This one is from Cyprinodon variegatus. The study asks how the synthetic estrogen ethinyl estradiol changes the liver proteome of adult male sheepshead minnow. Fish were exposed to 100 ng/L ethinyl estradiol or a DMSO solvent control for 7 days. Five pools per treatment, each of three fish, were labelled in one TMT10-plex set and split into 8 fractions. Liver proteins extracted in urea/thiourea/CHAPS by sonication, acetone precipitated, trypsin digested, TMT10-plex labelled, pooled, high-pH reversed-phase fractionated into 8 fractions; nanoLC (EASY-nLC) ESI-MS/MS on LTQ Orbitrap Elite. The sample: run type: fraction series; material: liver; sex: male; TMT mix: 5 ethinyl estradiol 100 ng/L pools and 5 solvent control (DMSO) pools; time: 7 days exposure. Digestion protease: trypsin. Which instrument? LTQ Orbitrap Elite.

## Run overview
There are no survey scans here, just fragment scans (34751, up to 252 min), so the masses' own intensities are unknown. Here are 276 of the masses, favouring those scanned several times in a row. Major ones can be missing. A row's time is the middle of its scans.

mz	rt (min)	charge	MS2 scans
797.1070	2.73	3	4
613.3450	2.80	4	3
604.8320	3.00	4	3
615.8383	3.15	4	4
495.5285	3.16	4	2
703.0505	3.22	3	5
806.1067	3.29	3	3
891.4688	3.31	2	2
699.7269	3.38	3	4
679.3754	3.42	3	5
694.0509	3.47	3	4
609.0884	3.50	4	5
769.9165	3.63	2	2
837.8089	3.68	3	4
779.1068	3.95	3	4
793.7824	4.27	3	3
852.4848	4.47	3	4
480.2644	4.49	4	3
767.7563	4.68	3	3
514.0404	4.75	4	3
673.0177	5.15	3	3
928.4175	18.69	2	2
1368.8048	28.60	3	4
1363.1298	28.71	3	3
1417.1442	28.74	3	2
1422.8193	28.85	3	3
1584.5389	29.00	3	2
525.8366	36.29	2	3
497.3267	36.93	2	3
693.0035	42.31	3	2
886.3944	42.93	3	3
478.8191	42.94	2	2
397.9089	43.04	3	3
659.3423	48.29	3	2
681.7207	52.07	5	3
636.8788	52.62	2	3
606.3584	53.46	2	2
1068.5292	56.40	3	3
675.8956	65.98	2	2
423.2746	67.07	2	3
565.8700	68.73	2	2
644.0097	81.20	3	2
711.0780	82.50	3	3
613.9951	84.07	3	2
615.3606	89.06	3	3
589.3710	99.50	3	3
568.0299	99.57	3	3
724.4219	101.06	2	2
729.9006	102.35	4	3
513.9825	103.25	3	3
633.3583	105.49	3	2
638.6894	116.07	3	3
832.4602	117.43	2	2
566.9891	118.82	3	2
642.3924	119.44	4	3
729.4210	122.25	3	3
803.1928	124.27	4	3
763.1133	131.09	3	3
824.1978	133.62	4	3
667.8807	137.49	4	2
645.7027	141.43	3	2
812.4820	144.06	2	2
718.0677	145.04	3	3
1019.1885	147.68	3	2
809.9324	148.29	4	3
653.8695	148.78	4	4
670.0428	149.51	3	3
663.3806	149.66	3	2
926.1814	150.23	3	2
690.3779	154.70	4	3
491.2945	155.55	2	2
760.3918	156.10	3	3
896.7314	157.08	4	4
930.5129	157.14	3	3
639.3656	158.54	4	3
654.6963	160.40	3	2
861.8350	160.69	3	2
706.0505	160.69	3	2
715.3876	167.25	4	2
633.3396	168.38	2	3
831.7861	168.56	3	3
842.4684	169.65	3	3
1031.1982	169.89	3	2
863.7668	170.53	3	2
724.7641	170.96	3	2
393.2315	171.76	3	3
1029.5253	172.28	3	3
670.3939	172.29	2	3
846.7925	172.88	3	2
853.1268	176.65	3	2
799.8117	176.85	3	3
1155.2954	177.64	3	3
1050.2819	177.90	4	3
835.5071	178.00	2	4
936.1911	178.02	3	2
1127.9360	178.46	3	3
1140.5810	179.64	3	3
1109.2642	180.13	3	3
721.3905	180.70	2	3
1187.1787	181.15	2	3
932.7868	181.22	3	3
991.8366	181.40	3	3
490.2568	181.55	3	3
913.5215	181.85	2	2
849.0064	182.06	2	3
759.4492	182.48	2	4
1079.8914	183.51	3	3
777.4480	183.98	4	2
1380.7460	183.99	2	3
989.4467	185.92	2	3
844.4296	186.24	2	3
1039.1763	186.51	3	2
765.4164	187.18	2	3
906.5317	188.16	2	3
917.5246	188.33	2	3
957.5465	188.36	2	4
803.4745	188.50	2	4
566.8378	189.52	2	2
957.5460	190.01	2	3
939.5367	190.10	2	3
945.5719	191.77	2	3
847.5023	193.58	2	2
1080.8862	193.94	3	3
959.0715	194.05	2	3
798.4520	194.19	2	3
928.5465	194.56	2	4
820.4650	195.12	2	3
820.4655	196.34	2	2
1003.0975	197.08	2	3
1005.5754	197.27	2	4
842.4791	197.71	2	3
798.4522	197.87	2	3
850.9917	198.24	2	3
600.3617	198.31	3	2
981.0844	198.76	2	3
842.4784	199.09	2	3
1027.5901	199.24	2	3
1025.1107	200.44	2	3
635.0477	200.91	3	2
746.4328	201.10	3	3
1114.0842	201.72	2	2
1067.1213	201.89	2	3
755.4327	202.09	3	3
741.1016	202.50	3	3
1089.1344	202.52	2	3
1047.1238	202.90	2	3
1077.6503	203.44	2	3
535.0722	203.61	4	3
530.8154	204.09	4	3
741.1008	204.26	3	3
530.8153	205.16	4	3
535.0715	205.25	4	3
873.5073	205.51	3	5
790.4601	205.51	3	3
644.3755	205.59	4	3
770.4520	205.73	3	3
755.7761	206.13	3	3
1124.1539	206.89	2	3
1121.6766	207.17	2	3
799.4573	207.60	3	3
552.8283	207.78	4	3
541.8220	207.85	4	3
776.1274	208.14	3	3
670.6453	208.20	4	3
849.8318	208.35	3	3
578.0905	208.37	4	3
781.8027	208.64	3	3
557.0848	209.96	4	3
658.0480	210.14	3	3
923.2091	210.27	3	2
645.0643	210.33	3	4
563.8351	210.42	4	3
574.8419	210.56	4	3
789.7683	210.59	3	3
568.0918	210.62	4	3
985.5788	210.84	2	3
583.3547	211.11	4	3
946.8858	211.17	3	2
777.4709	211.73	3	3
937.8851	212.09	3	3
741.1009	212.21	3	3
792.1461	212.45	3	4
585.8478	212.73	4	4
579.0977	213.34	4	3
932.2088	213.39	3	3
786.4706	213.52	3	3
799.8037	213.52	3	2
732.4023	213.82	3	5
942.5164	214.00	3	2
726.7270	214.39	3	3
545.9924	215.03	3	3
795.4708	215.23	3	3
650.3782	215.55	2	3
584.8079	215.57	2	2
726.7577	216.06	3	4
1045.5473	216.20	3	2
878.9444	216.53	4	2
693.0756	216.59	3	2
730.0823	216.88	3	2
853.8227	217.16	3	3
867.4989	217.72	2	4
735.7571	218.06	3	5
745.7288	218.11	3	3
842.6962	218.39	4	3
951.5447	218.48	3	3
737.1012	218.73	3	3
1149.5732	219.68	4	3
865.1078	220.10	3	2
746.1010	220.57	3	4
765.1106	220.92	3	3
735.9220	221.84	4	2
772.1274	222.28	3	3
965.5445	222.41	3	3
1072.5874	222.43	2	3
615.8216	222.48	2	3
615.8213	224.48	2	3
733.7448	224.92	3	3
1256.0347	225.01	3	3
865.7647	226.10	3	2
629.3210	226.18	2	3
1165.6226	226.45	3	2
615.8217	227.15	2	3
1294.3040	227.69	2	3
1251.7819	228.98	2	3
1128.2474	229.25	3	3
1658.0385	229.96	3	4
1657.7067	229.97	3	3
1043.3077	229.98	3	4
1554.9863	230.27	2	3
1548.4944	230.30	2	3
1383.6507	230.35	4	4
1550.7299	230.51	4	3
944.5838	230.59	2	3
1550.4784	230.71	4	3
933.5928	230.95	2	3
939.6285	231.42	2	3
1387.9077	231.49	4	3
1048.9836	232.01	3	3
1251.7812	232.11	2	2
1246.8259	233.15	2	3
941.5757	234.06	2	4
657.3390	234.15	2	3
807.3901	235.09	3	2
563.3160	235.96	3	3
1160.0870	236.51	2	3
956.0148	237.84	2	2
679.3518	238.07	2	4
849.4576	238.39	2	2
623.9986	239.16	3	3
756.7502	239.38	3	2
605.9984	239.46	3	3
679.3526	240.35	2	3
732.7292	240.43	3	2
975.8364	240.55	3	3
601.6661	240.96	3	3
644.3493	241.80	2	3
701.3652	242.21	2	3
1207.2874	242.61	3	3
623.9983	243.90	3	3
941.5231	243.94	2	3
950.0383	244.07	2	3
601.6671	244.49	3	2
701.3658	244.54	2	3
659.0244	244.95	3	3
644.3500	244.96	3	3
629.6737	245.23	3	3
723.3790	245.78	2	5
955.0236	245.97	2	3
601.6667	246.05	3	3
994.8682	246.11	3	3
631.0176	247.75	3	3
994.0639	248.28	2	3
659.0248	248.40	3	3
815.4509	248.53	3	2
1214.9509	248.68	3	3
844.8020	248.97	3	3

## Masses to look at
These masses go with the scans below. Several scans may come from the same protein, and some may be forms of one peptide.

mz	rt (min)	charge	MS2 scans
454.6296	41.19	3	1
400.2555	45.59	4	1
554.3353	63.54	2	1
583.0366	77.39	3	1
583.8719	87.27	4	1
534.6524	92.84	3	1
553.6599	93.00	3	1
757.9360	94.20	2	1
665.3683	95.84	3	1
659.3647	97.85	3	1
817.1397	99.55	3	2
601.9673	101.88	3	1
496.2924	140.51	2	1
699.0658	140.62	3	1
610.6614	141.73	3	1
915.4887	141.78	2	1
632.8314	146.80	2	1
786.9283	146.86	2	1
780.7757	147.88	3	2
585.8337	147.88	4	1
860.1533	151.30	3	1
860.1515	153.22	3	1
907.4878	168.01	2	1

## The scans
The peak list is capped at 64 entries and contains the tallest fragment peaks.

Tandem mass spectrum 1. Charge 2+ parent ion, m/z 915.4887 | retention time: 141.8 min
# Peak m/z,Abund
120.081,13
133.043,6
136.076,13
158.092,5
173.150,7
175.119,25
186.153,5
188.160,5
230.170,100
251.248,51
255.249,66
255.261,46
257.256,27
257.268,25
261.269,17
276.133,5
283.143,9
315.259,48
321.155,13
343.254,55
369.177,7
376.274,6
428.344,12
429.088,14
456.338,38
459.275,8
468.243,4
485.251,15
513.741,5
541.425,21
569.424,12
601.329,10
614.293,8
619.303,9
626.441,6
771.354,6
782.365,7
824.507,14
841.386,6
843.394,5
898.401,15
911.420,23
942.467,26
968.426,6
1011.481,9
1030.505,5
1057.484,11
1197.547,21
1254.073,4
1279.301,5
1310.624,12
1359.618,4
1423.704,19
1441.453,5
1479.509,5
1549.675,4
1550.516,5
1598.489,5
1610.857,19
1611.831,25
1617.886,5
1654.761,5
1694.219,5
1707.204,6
Best hit: (tmt)-IIIGM(ox)DVAASEFYR
Chance of being right: 99%
From: Beta-enolase (A0A3Q2D3J9)
Ion assignments: imm(F) at 120.081 | imm(Y) at 136.076 | y1-NH3 at 158.092 | y1 at 175.119 | intact tag at 230.170 | a1 at 315.259 | y2-NH3 at 321.155 | b1 at 343.254 | a2 at 428.344 | b2 at 456.338 | y3 at 485.251 | a3 at 541.425 | b3 at 569.424 | y4 at 614.293 | b4 at 626.441 | b6-CH4SO at 824.507 | y7 at 843.394 | y8 at 942.467 | y11-CH4SO at 1197.547

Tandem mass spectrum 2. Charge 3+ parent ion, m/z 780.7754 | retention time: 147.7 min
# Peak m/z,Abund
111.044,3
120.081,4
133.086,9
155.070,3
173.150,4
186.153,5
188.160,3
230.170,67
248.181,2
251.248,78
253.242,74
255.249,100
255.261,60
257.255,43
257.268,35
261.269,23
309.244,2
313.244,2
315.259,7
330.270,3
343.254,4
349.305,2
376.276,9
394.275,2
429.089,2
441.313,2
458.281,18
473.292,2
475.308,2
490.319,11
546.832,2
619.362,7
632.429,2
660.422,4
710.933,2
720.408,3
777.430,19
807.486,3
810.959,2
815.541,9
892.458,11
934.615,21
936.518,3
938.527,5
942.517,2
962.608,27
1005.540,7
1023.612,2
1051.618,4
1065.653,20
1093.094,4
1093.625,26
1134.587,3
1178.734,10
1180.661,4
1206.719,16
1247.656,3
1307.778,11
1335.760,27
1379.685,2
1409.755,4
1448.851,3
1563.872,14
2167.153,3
Best hit: (tmt)-IDK(tmt)FMLELDGTENK(tmt)
Chance of being right: 99%
From: Beta-enolase (A0A3Q2D3J9)
Ion assignments: imm(F) at 120.081 | intact tag at 230.170 | a1 at 315.259 | b1 at 343.254 | y1 at 376.276 | b2 at 458.281 | y2-NH3 at 473.292 | y2 at 490.319 | y3 at 619.362 | y4 at 720.408 | y5 at 777.430 | b10(2+) at 810.959 | b3 at 815.541 | y6 at 892.458 | a4 at 934.615 | b4 at 962.608 | y7 at 1005.540 | y8 at 1134.587 | y9 at 1247.656 | b8 at 1448.851 | b9 at 1563.872

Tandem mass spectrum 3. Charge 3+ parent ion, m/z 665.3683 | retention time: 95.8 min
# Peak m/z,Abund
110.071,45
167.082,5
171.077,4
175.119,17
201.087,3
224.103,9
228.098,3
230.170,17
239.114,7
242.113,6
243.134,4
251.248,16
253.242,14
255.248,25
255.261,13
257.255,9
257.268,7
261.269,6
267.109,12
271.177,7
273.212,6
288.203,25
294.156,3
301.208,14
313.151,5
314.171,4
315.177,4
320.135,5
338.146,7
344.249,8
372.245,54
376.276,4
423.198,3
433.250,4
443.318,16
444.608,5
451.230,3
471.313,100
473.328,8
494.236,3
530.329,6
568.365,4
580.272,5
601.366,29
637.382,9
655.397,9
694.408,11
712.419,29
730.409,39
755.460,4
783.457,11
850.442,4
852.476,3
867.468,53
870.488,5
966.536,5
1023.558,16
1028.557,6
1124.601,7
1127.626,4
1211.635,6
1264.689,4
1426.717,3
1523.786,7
Best hit: (tmt)-AAVPSGASTGVHEALELR
Chance of being right: 99%
From: Beta-enolase (A0A3Q2D3J9)
Ion assignments: imm(H) at 110.071 | y1 at 175.119 | internal EA at 201.087 | internal PSG-H2O at 224.103 | intact tag at 230.170 | internal HE-CO at 239.114 | internal PSG at 242.113 | internal LE at 243.134 | internal HE at 267.109 | y2-NH3 at 271.177 | a1 at 273.212 | y2 at 288.203 | internal GVH at 294.156 | b1 at 301.208 | internal PSGA at 313.151 | internal EAL at 314.171 | internal HEA-H2O at 320.135 | internal HEA at 338.146 | a2 at 344.249 | b2 at 372.245 | internal GVHE at 423.198 | a3 at 443.318 | internal HEAL at 451.230 | b3 at 471.313 | y4 at 530.329 | b4 at 568.365 | y5 at 601.366 | b5-H2O at 637.382 | b5 at 655.397 | b6-H2O at 694.408 | b6 at 712.419 | y6 at 730.409 | a7 at 755.460 | b7 at 783.457 | y7-NH3 at 850.442 | b8-H2O at 852.476 | y7 at 867.468 | b8 at 870.488 | y8 at 966.536 | y9 at 1023.558 | b10 at 1028.557 | y10 at 1124.601 | b11 at 1127.626 | y11 at 1211.635 | b12 at 1264.689 | y14 at 1426.717 | y15 at 1523.786

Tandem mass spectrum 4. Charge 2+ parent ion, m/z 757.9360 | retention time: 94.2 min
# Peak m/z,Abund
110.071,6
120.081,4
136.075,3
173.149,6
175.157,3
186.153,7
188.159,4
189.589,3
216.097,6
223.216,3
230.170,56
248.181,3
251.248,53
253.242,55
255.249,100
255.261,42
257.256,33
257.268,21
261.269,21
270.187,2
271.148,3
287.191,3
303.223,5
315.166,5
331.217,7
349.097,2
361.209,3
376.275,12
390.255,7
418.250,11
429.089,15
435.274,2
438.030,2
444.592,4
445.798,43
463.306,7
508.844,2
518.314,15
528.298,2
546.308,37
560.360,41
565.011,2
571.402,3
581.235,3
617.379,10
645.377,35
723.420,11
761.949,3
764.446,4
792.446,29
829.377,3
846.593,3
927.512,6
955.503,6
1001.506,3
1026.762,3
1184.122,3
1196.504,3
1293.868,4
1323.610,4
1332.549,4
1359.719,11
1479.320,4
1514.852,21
Best hit: (tmt)-TSQVFYPSK(tmt)
Chance of being right: 99%
From: Prolyl endopeptidase (A0A3Q2EA85)
Ion assignments: imm(F) at 120.081 | imm(Y) at 136.075 | intact tag at 230.170 | a1 at 303.223 | internal SQV at 315.166 | b1 at 331.217 | y1 at 376.275 | a2 at 390.255 | b2 at 418.250 | y2 at 463.306 | a3 at 518.314 | b3-H2O at 528.298 | b3 at 546.308 | y3 at 560.360 | a4 at 617.379 | b4 at 645.377 | y4 at 723.420 | a5 at 764.446 | b5 at 792.446 | a6 at 927.512 | b6 at 955.503 | precursor at 1514.852

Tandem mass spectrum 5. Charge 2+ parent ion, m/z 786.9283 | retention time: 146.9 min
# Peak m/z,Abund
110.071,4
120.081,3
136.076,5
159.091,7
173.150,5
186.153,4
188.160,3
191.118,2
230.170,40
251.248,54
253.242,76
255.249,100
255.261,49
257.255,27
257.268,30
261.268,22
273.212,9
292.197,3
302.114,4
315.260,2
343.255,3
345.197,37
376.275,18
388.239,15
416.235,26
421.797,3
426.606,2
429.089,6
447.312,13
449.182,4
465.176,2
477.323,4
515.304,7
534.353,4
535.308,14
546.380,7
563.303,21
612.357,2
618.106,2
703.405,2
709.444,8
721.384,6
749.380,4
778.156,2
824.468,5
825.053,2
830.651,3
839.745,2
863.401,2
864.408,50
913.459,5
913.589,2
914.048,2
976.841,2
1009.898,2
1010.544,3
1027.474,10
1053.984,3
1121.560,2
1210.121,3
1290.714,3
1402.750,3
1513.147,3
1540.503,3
Best hit: (tmt)-DAFWDYVAK(tmt)
Chance of being right: 99%
From: Apolipoprotein A-IV (A0A3Q2CTA7)
Ion assignments: imm(F) at 120.081 | imm(Y) at 136.076 | imm(W) at 159.091 | intact tag at 230.170 | b1 at 345.197 | y1 at 376.275 | a2 at 388.239 | b2 at 416.235 | y2 at 447.312 | internal FWD at 449.182 | internal WDY at 465.176 | a3 at 535.308 | y3 at 546.380 | b3 at 563.303 | y4 at 709.444 | a4 at 721.384 | b4 at 749.380 | y5 at 824.468 | b5 at 864.408 | y6 at 1010.544 | b6 at 1027.474

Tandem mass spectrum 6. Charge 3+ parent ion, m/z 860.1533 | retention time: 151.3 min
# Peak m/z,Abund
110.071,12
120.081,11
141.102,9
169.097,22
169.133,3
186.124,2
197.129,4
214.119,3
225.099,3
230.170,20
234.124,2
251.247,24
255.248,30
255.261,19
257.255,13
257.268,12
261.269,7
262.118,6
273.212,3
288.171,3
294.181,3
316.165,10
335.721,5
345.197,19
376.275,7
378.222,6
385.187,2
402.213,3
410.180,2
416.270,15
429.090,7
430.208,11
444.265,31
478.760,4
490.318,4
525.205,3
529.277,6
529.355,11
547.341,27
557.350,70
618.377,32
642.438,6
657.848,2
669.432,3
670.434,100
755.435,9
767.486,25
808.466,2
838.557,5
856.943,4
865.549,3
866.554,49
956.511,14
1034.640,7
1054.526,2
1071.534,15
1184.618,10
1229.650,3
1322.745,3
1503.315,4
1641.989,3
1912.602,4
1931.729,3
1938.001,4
Best hit: (tmt)-DVILPVPAFNVIN(deam)GGSHAGNK(tmt)
Chance of being right: 99%
From: Beta-enolase (A0A3Q2D3J9)
Ion assignments: imm(H) at 110.071 | imm(F) at 120.081 | internal PA-CO at 141.102 | internal PA at 169.097 | internal PV-CO at 169.133 | internal NV-CO at 186.124 | internal PV at 197.129 | internal NV at 214.119 | internal SH at 225.099 | intact tag at 230.170 | internal FN-CO at 234.124 | internal FN at 262.118 | internal PVP at 294.181 | internal PAF at 316.165 | b1 at 345.197 | y1 at 376.275 | y5(2+) at 378.222 | a2 at 416.270 | internal PAFN at 430.208 | b2 at 444.265 | y8(2+) at 478.760 | y2 at 490.318 | internal PAFNV at 529.277 | a3 at 529.355 | y3 at 547.341 | b3 at 557.350 | y4 at 618.377 | a4 at 642.438 | b4 at 670.434 | y5 at 755.435 | b5 at 767.486 | a6 at 838.557 | y15(2+) at 856.943 | b6 at 866.554 | y8 at 956.511 | b8 at 1034.640 | y9 at 1071.534 | y10 at 1184.618

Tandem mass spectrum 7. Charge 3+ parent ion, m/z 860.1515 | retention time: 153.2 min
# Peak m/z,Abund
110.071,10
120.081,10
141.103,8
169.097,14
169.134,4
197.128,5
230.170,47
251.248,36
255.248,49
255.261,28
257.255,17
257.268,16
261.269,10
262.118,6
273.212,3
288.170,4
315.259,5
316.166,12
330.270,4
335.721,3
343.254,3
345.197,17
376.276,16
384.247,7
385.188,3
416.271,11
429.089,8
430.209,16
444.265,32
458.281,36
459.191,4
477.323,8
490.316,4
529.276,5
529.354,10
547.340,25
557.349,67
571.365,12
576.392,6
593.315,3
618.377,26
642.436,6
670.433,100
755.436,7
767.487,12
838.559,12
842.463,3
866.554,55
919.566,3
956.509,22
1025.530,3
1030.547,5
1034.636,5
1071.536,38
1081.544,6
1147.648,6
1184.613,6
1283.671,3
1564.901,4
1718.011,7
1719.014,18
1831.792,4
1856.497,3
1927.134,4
The same precursor as scan 6, but 2 min later. Shared peaks include that scan's y1, y2, y3, y4, y5, y8, y9 and y10.
Best hit: (tmt)-DVILPVPAFNVIN(deam)GGSHAGNK(tmt)
Chance of being right: 99%
From: Beta-enolase (A0A3Q2D3J9)
Ion assignments: imm(H) at 110.071 | imm(F) at 120.081 | internal PA-CO at 141.103 | internal PA at 169.097 | internal PV-CO at 169.134 | internal PV at 197.128 | intact tag at 230.170 | internal FN at 262.118 | internal PAF at 316.166 | b1 at 345.197 | y1 at 376.276 | a2 at 416.271 | internal PAFN at 430.209 | b2 at 444.265 | y2 at 490.316 | internal PAFNV at 529.276 | a3 at 529.354 | y3 at 547.340 | b3 at 557.349 | y4 at 618.377 | a4 at 642.436 | b4 at 670.433 | y5 at 755.436 | b5 at 767.487 | a6 at 838.559 | y6 at 842.463 | b6 at 866.554 | y8 at 956.509 | b8 at 1034.636 | y9 at 1071.536 | y10 at 1184.613

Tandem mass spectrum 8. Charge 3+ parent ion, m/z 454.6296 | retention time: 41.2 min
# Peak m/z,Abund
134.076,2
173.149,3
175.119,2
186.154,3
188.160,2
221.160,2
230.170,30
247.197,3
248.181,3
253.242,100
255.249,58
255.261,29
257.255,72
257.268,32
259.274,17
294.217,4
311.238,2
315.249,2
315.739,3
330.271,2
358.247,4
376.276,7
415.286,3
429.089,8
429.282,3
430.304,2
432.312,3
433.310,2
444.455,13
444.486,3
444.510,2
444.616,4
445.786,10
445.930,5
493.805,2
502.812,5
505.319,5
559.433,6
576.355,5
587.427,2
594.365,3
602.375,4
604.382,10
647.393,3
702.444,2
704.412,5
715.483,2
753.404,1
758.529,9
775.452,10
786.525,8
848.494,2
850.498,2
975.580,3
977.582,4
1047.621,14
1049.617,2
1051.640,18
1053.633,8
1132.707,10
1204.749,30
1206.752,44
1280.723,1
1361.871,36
Best hit: (tmt)-K(tmt)AGAAEK(tmt)
Chance of being right: 90%
From: Beta-enolase (A0A3Q2D3J9)
Ion assignments: intact tag at 230.170 | b1(2+) at 294.217 | b3(2+) at 358.247 | y1 at 376.276 | b5(2+) at 429.282 | b6(2+) at 493.805 | y2 at 505.319 | a1 at 559.433 | y3 at 576.355 | b1 at 587.427 | y4 at 647.393 | y5 at 704.412 | b3 at 715.483 | a4 at 758.529 | y6 at 775.452 | b4 at 786.525 | precursor at 1361.871

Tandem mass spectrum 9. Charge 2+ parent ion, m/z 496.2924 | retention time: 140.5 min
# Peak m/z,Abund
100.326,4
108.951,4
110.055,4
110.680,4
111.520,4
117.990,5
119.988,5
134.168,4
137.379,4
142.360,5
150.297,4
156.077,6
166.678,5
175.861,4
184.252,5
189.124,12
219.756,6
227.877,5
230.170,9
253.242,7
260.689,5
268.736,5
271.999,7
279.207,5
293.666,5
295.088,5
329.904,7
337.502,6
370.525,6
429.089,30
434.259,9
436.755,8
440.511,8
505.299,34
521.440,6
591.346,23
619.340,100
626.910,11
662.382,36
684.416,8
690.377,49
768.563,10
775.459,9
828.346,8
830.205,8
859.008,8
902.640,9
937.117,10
Best hit: (tmt)-FGANAILG
Chance of being right: 95%
From: Beta-enolase (A0A3Q2D3J9)
Ion assignments: y2 at 189.124 | intact tag at 230.170 | b2 at 434.259 | b3 at 505.299 | a4 at 591.346 | b4 at 619.340 | a5 at 662.382 | b5 at 690.377

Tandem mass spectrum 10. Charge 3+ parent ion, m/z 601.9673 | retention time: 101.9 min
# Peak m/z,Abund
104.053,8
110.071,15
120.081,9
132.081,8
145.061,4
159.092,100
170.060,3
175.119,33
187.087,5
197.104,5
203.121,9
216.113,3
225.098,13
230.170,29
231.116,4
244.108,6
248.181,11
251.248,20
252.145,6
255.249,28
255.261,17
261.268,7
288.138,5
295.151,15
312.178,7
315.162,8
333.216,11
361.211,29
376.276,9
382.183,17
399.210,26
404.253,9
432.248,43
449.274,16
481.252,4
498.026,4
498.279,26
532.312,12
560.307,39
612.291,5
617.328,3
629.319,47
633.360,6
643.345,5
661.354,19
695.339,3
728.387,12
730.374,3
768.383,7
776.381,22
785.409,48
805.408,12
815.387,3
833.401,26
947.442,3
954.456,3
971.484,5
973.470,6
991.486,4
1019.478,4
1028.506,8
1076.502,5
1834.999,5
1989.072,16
Best hit: (tmt)-MAQESGWGVMVSHR
Chance of being right: 99%
From: a variant or close relative of Beta-enolase (A0A3Q2D3J9)
Ion assignments: imm(M) at 104.053 | imm(H) at 110.071 | internal SG at 145.061 | imm(W) at 159.092 | y1 at 175.119 | internal SH-CO at 197.104 | internal VM-CO at 203.121 | internal GW-CO at 216.113 | internal SH at 225.098 | intact tag at 230.170 | internal VM at 231.116 | internal GW at 244.108 | internal GVM at 288.138 | y2-NH3 at 295.151 | y2 at 312.178 | y5(2+) at 315.162 | a1 at 333.216 | b1 at 361.211 | y3-NH3 at 382.183 | y3 at 399.210 | a2 at 404.253 | b2 at 432.248 | y4-NH3 at 481.252 | y4 at 498.279 | a3 at 532.312 | b3 at 560.307 | y5-NH3 at 612.291 | y5 at 629.319 | y6 at 728.387 | y7-NH3 at 768.383 | b5 at 776.381 | y7 at 785.409 | a6 at 805.408 | b13(2+) at 815.387 | b6 at 833.401 | y8-NH3 at 954.456 | y8 at 971.484 | a7 at 991.486 | b7 at 1019.478 | y9 at 1028.506 | b8 at 1076.502

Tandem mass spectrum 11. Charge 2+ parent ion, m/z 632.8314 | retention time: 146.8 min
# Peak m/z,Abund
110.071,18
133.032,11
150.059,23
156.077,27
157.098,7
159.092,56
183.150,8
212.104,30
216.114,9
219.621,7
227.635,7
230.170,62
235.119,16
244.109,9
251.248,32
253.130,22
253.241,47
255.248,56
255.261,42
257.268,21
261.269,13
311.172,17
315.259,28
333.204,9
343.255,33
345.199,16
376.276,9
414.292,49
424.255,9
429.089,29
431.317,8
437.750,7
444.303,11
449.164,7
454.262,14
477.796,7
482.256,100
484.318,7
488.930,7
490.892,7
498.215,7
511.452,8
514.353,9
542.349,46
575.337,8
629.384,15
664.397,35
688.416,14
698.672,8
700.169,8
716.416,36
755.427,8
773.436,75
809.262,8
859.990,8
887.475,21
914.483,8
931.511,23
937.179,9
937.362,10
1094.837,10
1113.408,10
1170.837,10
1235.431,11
Best hit: (tmt)-LAQSSGWGVM
Chance of being right: 99%
From: Beta-enolase (A0A3Q2D3J9)
Ion assignments: y1 at 150.059 | imm(W) at 159.092 | intact tag at 230.170 | a1 at 315.259 | b1 at 343.255 | b2 at 414.292 | a3 at 514.353 | b3 at 542.349 | b4 at 629.384 | a5 at 688.416 | b5 at 716.416 | b6-H2O at 755.427 | b6 at 773.436

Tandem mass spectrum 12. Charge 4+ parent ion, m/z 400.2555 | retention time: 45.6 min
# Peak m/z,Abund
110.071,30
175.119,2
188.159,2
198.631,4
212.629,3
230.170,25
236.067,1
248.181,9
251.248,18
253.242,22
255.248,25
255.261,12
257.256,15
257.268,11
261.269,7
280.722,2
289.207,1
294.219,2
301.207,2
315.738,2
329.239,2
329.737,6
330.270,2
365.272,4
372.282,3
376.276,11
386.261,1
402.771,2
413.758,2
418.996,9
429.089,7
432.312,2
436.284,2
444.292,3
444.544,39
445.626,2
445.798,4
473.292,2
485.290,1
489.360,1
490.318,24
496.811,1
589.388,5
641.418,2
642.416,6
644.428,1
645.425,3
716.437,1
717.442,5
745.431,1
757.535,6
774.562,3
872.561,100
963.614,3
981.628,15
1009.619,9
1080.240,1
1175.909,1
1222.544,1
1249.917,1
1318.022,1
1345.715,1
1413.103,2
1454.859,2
Best hit: (tmt)-K(tmt)AVDHVNK(tmt)
Chance of being right: 99%
From: Beta-enolase (A0A3Q2D3J9)
Ion assignments: imm(H) at 110.071 | intact tag at 230.170 | b1(2+) at 294.219 | b2(2+) at 329.737 | y1 at 376.276 | y2-NH3 at 473.292 | y2 at 490.318 | y3 at 589.388 | b3 at 757.535 | b4 at 872.561 | a5 at 981.628 | b5 at 1009.619

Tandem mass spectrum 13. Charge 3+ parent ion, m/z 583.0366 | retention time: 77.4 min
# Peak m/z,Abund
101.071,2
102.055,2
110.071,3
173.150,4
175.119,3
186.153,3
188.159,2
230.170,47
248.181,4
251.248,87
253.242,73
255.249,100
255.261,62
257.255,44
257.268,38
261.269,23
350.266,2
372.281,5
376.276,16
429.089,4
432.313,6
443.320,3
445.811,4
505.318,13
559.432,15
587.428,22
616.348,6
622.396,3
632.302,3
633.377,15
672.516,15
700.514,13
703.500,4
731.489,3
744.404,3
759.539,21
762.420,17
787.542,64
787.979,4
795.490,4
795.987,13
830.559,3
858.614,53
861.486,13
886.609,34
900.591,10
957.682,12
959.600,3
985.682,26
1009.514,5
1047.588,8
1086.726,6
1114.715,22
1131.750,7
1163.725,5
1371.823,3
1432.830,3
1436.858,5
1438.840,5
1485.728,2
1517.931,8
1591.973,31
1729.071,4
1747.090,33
Best hit: (tmt)-K(tmt)ISVVEQEK(tmt)
Chance of being right: 99%
From: Beta-enolase (A0A3Q2D3J9)
Ion assignments: imm(Q) at 101.071 | imm(E) at 102.055 | intact tag at 230.170 | y1 at 376.276 | y2 at 505.318 | a1 at 559.432 | b1 at 587.428 | y3-NH3 at 616.348 | y3 at 633.377 | a2 at 672.516 | b2 at 700.514 | y4-H2O at 744.404 | y4 at 762.420 | b3 at 787.542 | a4 at 858.614 | y5 at 861.486 | b4 at 886.609 | a5 at 957.682 | b5 at 985.682 | y7 at 1047.588 | a6 at 1086.726 | b6 at 1114.715 | b8 at 1371.823 | precursor at 1747.090

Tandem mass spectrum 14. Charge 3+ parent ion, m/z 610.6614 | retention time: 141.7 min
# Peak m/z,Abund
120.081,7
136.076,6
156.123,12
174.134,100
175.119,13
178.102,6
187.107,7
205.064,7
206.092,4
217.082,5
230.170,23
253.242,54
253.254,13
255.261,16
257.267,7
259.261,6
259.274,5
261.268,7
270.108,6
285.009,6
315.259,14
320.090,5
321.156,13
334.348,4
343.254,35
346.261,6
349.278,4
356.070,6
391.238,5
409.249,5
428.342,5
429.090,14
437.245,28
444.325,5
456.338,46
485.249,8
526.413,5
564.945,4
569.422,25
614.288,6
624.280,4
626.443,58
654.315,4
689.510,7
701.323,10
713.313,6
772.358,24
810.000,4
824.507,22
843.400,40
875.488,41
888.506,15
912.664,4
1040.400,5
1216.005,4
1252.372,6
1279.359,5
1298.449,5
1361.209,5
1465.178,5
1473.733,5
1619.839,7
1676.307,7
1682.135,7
The same neutral mass as scan 1, at another charge and at about the same time. Recurring here: scan 1's b1, b2, b3, b4, y1, y3, y4 and y7.
Best hit: (tmt)-IIIGM(ox)DVAASEFYR
Chance of being right: 99%
From: Beta-enolase (A0A3Q2D3J9)
Ion assignments: imm(F) at 120.081 | imm(Y) at 136.076 | y1 at 175.119 | intact tag at 230.170 | a1 at 315.259 | internal GM(ox)D at 320.090 | y2-NH3 at 321.156 | b1 at 343.254 | a2 at 428.342 | b2 at 456.338 | y3 at 485.249 | b3 at 569.422 | y4 at 614.288 | b4 at 626.443 | y5 at 701.323 | y6 at 772.358 | b6-CH4SO at 824.507 | y7 at 843.400 | b6 at 888.506

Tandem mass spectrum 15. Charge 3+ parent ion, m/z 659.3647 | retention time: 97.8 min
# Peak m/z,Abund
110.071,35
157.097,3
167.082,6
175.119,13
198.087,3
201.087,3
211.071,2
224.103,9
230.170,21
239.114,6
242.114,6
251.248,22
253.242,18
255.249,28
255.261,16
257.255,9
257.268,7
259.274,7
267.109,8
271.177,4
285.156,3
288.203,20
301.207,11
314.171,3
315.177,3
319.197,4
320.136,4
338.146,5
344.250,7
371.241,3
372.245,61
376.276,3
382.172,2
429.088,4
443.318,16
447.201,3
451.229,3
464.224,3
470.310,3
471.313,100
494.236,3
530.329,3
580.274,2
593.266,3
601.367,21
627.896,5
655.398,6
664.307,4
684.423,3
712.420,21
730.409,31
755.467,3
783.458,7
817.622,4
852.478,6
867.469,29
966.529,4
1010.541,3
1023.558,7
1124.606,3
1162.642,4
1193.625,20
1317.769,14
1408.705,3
Relative to scan 3, the neutral mass is about 18.01 Da lighter. Recurring here: that scan's y2, y4, y5, y6, y7, y8, y9 and y10. Shifted by that mass: that scan's b8 to 852.478, b10 to 1010.541, y11 to 1193.625.
Best hit: (tmt)-AAVPSGAS(-h2o)TGVHEALELR
Chance of being right: 85%
From: Beta-enolase (A0A3Q2D3J9)
Ion assignments: imm(H) at 110.071 | internal GV at 157.097 | y1 at 175.119 | internal GAS(-h2o) at 198.087 | internal EA at 201.087 | internal PSG-H2O at 224.103 | intact tag at 230.170 | internal HE-CO at 239.114 | internal PSG at 242.114 | internal HE at 267.109 | y2-NH3 at 271.177 | y2 at 288.203 | b1 at 301.207 | internal EAL at 314.171 | internal HEA-H2O at 320.136 | internal HEA at 338.146 | a2 at 344.250 | b2 at 372.245 | internal PSGAS(-h2o) at 382.172 | a3 at 443.318 | internal HEAL at 451.229 | b3 at 471.313 | y4 at 530.329 | y5 at 601.367 | b5 at 655.398 | a6 at 684.423 | b6 at 712.420 | y6 at 730.409 | b7 at 783.458 | b8 at 852.478 | y7 at 867.469 | y8 at 966.529 | b10 at 1010.541 | y9 at 1023.558 | y10 at 1124.606 | y11 at 1193.625

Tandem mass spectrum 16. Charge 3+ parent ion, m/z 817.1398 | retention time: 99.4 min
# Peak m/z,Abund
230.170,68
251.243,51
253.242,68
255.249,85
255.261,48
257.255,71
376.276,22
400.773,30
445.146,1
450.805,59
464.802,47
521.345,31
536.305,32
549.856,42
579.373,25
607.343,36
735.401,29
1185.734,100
Best hit: (tmt)-K(tmt)VNQIGSVTESIQAC(cam)K(tmt)
Chance of being right: 50%
Not ruled out: (tmt)-K(tmt)VNQIGSVTESLQAC(cam)K(tmt), probability 50%
From: Beta-enolase (A0A3Q2D3J9)
Ion assignments (top candidate): intact tag at 230.170 | y1 at 376.276 | b3(2+) at 400.773 | b4(2+) at 464.802 | b5(2+) at 521.345 | y2 at 536.305 | b6(2+) at 549.856 | y3 at 607.343 | y4 at 735.401 | b7 at 1185.734

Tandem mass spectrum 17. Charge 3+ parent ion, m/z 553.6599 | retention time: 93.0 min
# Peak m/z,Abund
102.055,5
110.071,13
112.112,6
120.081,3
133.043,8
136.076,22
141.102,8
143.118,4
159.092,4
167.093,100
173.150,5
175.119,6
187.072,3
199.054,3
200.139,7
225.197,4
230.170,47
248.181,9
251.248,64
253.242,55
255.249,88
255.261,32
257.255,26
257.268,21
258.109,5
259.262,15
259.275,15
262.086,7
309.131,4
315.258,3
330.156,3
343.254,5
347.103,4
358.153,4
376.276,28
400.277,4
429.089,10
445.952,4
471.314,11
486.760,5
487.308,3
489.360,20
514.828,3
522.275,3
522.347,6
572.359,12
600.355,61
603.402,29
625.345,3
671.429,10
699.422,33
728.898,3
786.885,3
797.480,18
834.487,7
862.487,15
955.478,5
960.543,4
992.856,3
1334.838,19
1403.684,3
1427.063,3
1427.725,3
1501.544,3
Best hit: (tmt)-IGAEVYH(cam)NLK(tmt)
Chance of being right: 90%
From: Beta-enolase (A0A3Q2D3J9)
Ion assignments: imm(E) at 102.055 | imm(H) at 110.071 | imm(Y) at 136.076 | intact tag at 230.170 | internal GAE at 258.109 | a1 at 315.258 | b1 at 343.254 | y1 at 376.276 | b2 at 400.277 | b3 at 471.314 | y2 at 489.360 | a4 at 572.359 | b4 at 600.355 | y3 at 603.402 | a5 at 671.429 | b5 at 699.422 | y4 at 797.480 | a6 at 834.487 | b6 at 862.487 | y5 at 960.543

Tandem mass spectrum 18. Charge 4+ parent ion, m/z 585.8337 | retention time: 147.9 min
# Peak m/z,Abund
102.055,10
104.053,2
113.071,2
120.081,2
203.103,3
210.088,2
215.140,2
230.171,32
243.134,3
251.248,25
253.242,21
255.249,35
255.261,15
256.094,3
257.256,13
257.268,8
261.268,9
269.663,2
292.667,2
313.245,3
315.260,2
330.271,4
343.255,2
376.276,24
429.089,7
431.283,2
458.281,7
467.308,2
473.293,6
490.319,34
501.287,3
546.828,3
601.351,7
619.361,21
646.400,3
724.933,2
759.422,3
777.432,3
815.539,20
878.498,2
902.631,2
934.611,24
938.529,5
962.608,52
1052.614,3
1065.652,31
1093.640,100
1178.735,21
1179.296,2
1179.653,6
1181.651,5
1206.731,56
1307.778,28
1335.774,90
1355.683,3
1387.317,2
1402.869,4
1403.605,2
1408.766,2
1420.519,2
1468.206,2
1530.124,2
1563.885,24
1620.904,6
The same neutral mass as scan 2, in a different charge state and at about the same time. The peaks in common include that scan's b2, b3, b4, b9, y1, y2, y3 and y5.
Best hit: (tmt)-IDK(tmt)FMLELDGTENK(tmt)
Chance of being right: 99%
From: Beta-enolase (A0A3Q2D3J9)
Ion assignments: imm(E) at 102.055 | imm(M) at 104.053 | imm(F) at 120.081 | internal LE-CO at 215.140 | intact tag at 230.171 | internal LE at 243.134 | a1 at 315.260 | b1 at 343.255 | y1 at 376.276 | b2 at 458.281 | y2-NH3 at 473.293 | y2 at 490.319 | y3-H2O at 601.351 | y3 at 619.361 | b8(2+) at 724.933 | y5-H2O at 759.422 | y5 at 777.432 | b3 at 815.539 | a4 at 934.611 | b4 at 962.608 | a5 at 1065.652 | b5 at 1093.640 | a6 at 1178.735 | b6 at 1206.731 | a7 at 1307.778 | b7 at 1335.774 | b9 at 1563.885 | b10 at 1620.904

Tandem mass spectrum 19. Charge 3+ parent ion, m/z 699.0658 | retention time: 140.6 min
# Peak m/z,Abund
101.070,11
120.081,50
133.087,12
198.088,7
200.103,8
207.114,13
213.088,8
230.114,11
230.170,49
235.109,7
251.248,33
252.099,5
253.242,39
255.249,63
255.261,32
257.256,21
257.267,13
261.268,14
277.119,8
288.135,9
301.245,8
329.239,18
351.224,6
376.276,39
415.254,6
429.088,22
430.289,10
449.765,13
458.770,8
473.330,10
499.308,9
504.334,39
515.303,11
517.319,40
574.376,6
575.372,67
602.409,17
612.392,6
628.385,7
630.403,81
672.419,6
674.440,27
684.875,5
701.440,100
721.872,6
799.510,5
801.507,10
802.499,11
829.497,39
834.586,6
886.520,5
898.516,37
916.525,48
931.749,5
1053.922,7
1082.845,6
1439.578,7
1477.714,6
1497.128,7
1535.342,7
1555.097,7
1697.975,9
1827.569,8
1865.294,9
Best hit: (tmt)-VTSLAQSFETQVAQK(tmt)
Chance of being right: 99%
From: Apolipoprotein A-IV (A0A3Q2CTA7)
Ion assignments: imm(Q) at 101.070 | imm(F) at 120.081 | internal AQ at 200.103 | internal SF-CO at 207.114 | internal TQ at 230.114 | intact tag at 230.170 | internal SF at 235.109 | internal FE at 277.119 | a1 at 301.245 | b1 at 329.239 | y1 at 376.276 | b2 at 430.289 | b3-H2O at 499.308 | y2 at 504.334 | b3 at 517.319 | y3 at 575.372 | a4 at 602.409 | b4-H2O at 612.392 | b4 at 630.403 | y4 at 674.440 | b5 at 701.440 | a6 at 801.507 | y5 at 802.499 | b6 at 829.497 | y6-NH3 at 886.520 | b7-H2O at 898.516 | b7 at 916.525

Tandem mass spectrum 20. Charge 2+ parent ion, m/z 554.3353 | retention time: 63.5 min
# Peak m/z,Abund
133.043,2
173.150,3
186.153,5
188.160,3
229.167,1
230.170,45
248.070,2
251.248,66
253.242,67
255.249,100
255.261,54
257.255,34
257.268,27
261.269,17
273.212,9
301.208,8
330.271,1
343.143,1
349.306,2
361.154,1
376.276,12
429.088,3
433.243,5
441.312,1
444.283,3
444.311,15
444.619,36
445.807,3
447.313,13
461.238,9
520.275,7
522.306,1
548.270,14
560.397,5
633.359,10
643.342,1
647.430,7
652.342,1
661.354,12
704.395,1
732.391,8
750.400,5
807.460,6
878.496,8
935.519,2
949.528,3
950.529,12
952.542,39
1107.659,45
Best hit: no peptide assigned

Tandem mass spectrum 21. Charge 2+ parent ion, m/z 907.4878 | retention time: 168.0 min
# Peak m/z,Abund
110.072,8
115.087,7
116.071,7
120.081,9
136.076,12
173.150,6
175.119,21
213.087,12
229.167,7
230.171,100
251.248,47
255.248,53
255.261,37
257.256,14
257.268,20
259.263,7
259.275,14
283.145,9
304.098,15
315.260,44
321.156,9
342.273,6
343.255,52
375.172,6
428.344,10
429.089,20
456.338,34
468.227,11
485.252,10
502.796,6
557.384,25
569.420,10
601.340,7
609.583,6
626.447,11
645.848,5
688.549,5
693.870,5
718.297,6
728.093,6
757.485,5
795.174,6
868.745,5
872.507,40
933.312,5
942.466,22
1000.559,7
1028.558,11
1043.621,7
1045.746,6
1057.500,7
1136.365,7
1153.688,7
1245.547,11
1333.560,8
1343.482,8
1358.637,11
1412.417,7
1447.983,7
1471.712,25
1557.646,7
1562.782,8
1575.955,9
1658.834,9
Compared with scan 14, this peptide measures about 16.00 Da lighter. Recurring here: scan 14's b1, b2, b3, b4, y1 and y3. Moved by the same mass: scan 14's b6 to 872.507.
Best hit: (tmt)-IIIGMDVAASEFYR
Chance of being right: 99%
From: Beta-enolase (A0A3Q2D3J9)
Ion assignments: imm(F) at 120.081 | imm(Y) at 136.076 | y1 at 175.119 | intact tag at 230.171 | internal GMD at 304.098 | a1 at 315.260 | y2-NH3 at 321.156 | b1 at 343.255 | a2 at 428.344 | b2 at 456.338 | y3-NH3 at 468.227 | y3 at 485.252 | b3 at 569.420 | b4 at 626.447 | b5 at 757.485 | b6 at 872.507 | y8 at 942.466 | y9 at 1057.500 | y11 at 1245.547 | y12 at 1358.637 | y13 at 1471.712

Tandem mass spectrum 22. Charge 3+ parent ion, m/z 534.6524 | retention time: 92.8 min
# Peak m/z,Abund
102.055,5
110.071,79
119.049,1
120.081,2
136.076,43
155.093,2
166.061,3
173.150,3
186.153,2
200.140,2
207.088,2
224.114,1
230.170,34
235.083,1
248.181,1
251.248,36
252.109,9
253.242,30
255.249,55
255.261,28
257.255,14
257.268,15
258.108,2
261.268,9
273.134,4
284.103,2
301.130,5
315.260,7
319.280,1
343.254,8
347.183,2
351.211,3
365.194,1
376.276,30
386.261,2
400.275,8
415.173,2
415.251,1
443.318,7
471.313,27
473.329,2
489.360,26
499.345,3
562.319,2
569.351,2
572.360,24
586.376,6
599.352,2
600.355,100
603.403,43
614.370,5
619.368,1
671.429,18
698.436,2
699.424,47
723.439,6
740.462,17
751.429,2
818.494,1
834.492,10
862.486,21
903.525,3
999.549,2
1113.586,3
Relative to scan 17, the neutral mass is about 57.02 Da lighter. The peaks in common include that scan's b2, b3, b4, b5, b6, y1, y2 and y3. Moved by the same mass: that scan's y4 to 740.462, y5 to 903.525.
Best hit: (tmt)-IGAEVYHNLK(tmt)
Chance of being right: 99%
From: Beta-enolase (A0A3Q2D3J9)
Ion assignments: imm(E) at 102.055 | imm(H) at 110.071 | imm(Y) at 136.076 | internal HN-CO at 224.114 | intact tag at 230.170 | internal HN at 252.109 | internal GAE at 258.108 | internal YH-CO at 273.134 | internal YH at 301.130 | a1 at 315.260 | b1 at 343.254 | internal HNL at 365.194 | y1 at 376.276 | b2 at 400.275 | internal YHN at 415.173 | a3 at 443.318 | b3 at 471.313 | y2 at 489.360 | a4 at 572.360 | y3-NH3 at 586.376 | b4 at 600.355 | y3 at 603.403 | a5 at 671.429 | b5 at 699.424 | y4-NH3 at 723.439 | y4 at 740.462 | a6 at 834.492 | b6 at 862.486 | y5 at 903.525 | b7 at 999.549 | b8 at 1113.586

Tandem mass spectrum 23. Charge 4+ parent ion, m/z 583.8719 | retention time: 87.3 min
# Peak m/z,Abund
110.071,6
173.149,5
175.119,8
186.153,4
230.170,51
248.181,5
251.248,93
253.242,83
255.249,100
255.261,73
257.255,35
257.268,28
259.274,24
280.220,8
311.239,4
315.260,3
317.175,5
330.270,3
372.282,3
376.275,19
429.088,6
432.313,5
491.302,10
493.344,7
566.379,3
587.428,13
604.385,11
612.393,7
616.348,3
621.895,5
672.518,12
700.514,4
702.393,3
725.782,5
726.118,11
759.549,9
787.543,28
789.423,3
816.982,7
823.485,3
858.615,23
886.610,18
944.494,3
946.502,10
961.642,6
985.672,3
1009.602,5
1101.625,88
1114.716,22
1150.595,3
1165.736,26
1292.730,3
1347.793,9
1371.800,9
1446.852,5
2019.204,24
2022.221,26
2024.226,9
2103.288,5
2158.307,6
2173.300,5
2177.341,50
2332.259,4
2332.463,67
Compared with scan 13, the neutral mass is about 585.37 Da heavier. The peaks in common include that scan's b1, b2, b3, b4, b5, b6 and y1. Shifted by that mass: that scan's y4 to 1347.793 (y7 here), y5 to 1446.852 (y8 here).
Best hit: (tmt)-K(tmt)ISVVEQEK(tmt)IDK(tmt)
Chance of being right: 99%
From: Beta-enolase (A0A3Q2D3J9)
Ion assignments: intact tag at 230.170 | y1 at 376.275 | y2 at 491.302 | b5(2+) at 493.344 | b1 at 587.428 | y3 at 604.385 | b7(2+) at 621.895 | a2 at 672.518 | b2 at 700.514 | a3 at 759.549 | b3 at 787.543 | y10(2+) at 816.982 | a4 at 858.615 | b4 at 886.610 | y4 at 961.642 | b5 at 985.672 | b6 at 1114.716 | y7 at 1347.793 | y8 at 1446.852 | precursor at 2332.463

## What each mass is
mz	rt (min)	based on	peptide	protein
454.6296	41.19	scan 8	(tmt)-K(tmt)AGAAEK(tmt)	Beta-enolase (A0A3Q2D3J9)
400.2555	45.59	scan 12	(tmt)-K(tmt)AVDHVNK(tmt)	Beta-enolase (A0A3Q2D3J9)
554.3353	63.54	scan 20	unknown	-
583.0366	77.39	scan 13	(tmt)-K(tmt)ISVVEQEK(tmt)	Beta-enolase (A0A3Q2D3J9)
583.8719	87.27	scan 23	(tmt)-K(tmt)ISVVEQEK(tmt)IDK(tmt)	Beta-enolase (A0A3Q2D3J9)
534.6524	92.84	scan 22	(tmt)-IGAEVYHNLK(tmt)	Beta-enolase (A0A3Q2D3J9)
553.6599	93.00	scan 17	(tmt)-IGAEVYH(cam)NLK(tmt)	Beta-enolase (A0A3Q2D3J9)
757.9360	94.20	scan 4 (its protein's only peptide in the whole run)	(tmt)-TSQVFYPSK(tmt)	Prolyl endopeptidase (A0A3Q2EA85) (rests on one peptide)
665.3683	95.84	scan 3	(tmt)-AAVPSGASTGVHEALELR	Beta-enolase (A0A3Q2D3J9)
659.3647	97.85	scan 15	(tmt)-AAVPSGAS(-h2o)TGVHEALELR	Beta-enolase (A0A3Q2D3J9)
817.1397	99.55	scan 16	(tmt)-K(tmt)VNQIGSVTESIQAC(cam)K(tmt) (I or L uncertain)	Beta-enolase (A0A3Q2D3J9)
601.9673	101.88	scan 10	(tmt)-MAQESGWGVMVSHR	a variant or close relative of Beta-enolase (A0A3Q2D3J9)
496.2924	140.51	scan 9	(tmt)-FGANAILG	Beta-enolase (A0A3Q2D3J9)
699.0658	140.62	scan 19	(tmt)-VTSLAQSFETQVAQK(tmt)	Apolipoprotein A-IV (A0A3Q2CTA7)
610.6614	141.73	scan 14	(tmt)-IIIGM(ox)DVAASEFYR	Beta-enolase (A0A3Q2D3J9)
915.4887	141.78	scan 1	(tmt)-IIIGM(ox)DVAASEFYR	Beta-enolase (A0A3Q2D3J9)
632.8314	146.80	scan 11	(tmt)-LAQSSGWGVM	Beta-enolase (A0A3Q2D3J9)
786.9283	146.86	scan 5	(tmt)-DAFWDYVAK(tmt)	Apolipoprotein A-IV (A0A3Q2CTA7)
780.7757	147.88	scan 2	(tmt)-IDK(tmt)FMLELDGTENK(tmt)	Beta-enolase (A0A3Q2D3J9)
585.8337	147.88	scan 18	(tmt)-IDK(tmt)FMLELDGTENK(tmt)	Beta-enolase (A0A3Q2D3J9)
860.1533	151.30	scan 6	(tmt)-DVILPVPAFNVIN(deam)GGSHAGNK(tmt)	Beta-enolase (A0A3Q2D3J9)
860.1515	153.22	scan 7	(tmt)-DVILPVPAFNVIN(deam)GGSHAGNK(tmt)	Beta-enolase (A0A3Q2D3J9)
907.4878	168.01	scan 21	(tmt)-IIIGMDVAASEFYR	Beta-enolase (A0A3Q2D3J9)

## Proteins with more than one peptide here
- Scans 1, 2, 3, 6, 7, 8, 9, 10, 11, 12, 13, 14, 15, 16, 17, 18, 21, 22 and 23: 13 peptides of Beta-enolase (A0A3Q2D3J9) or of its close relatives.
- Scans 5 and 19: 2 peptides of Apolipoprotein A-IV (A0A3Q2CTA7). These scans cover residues 32-40 and 198-212 of its 254 residues.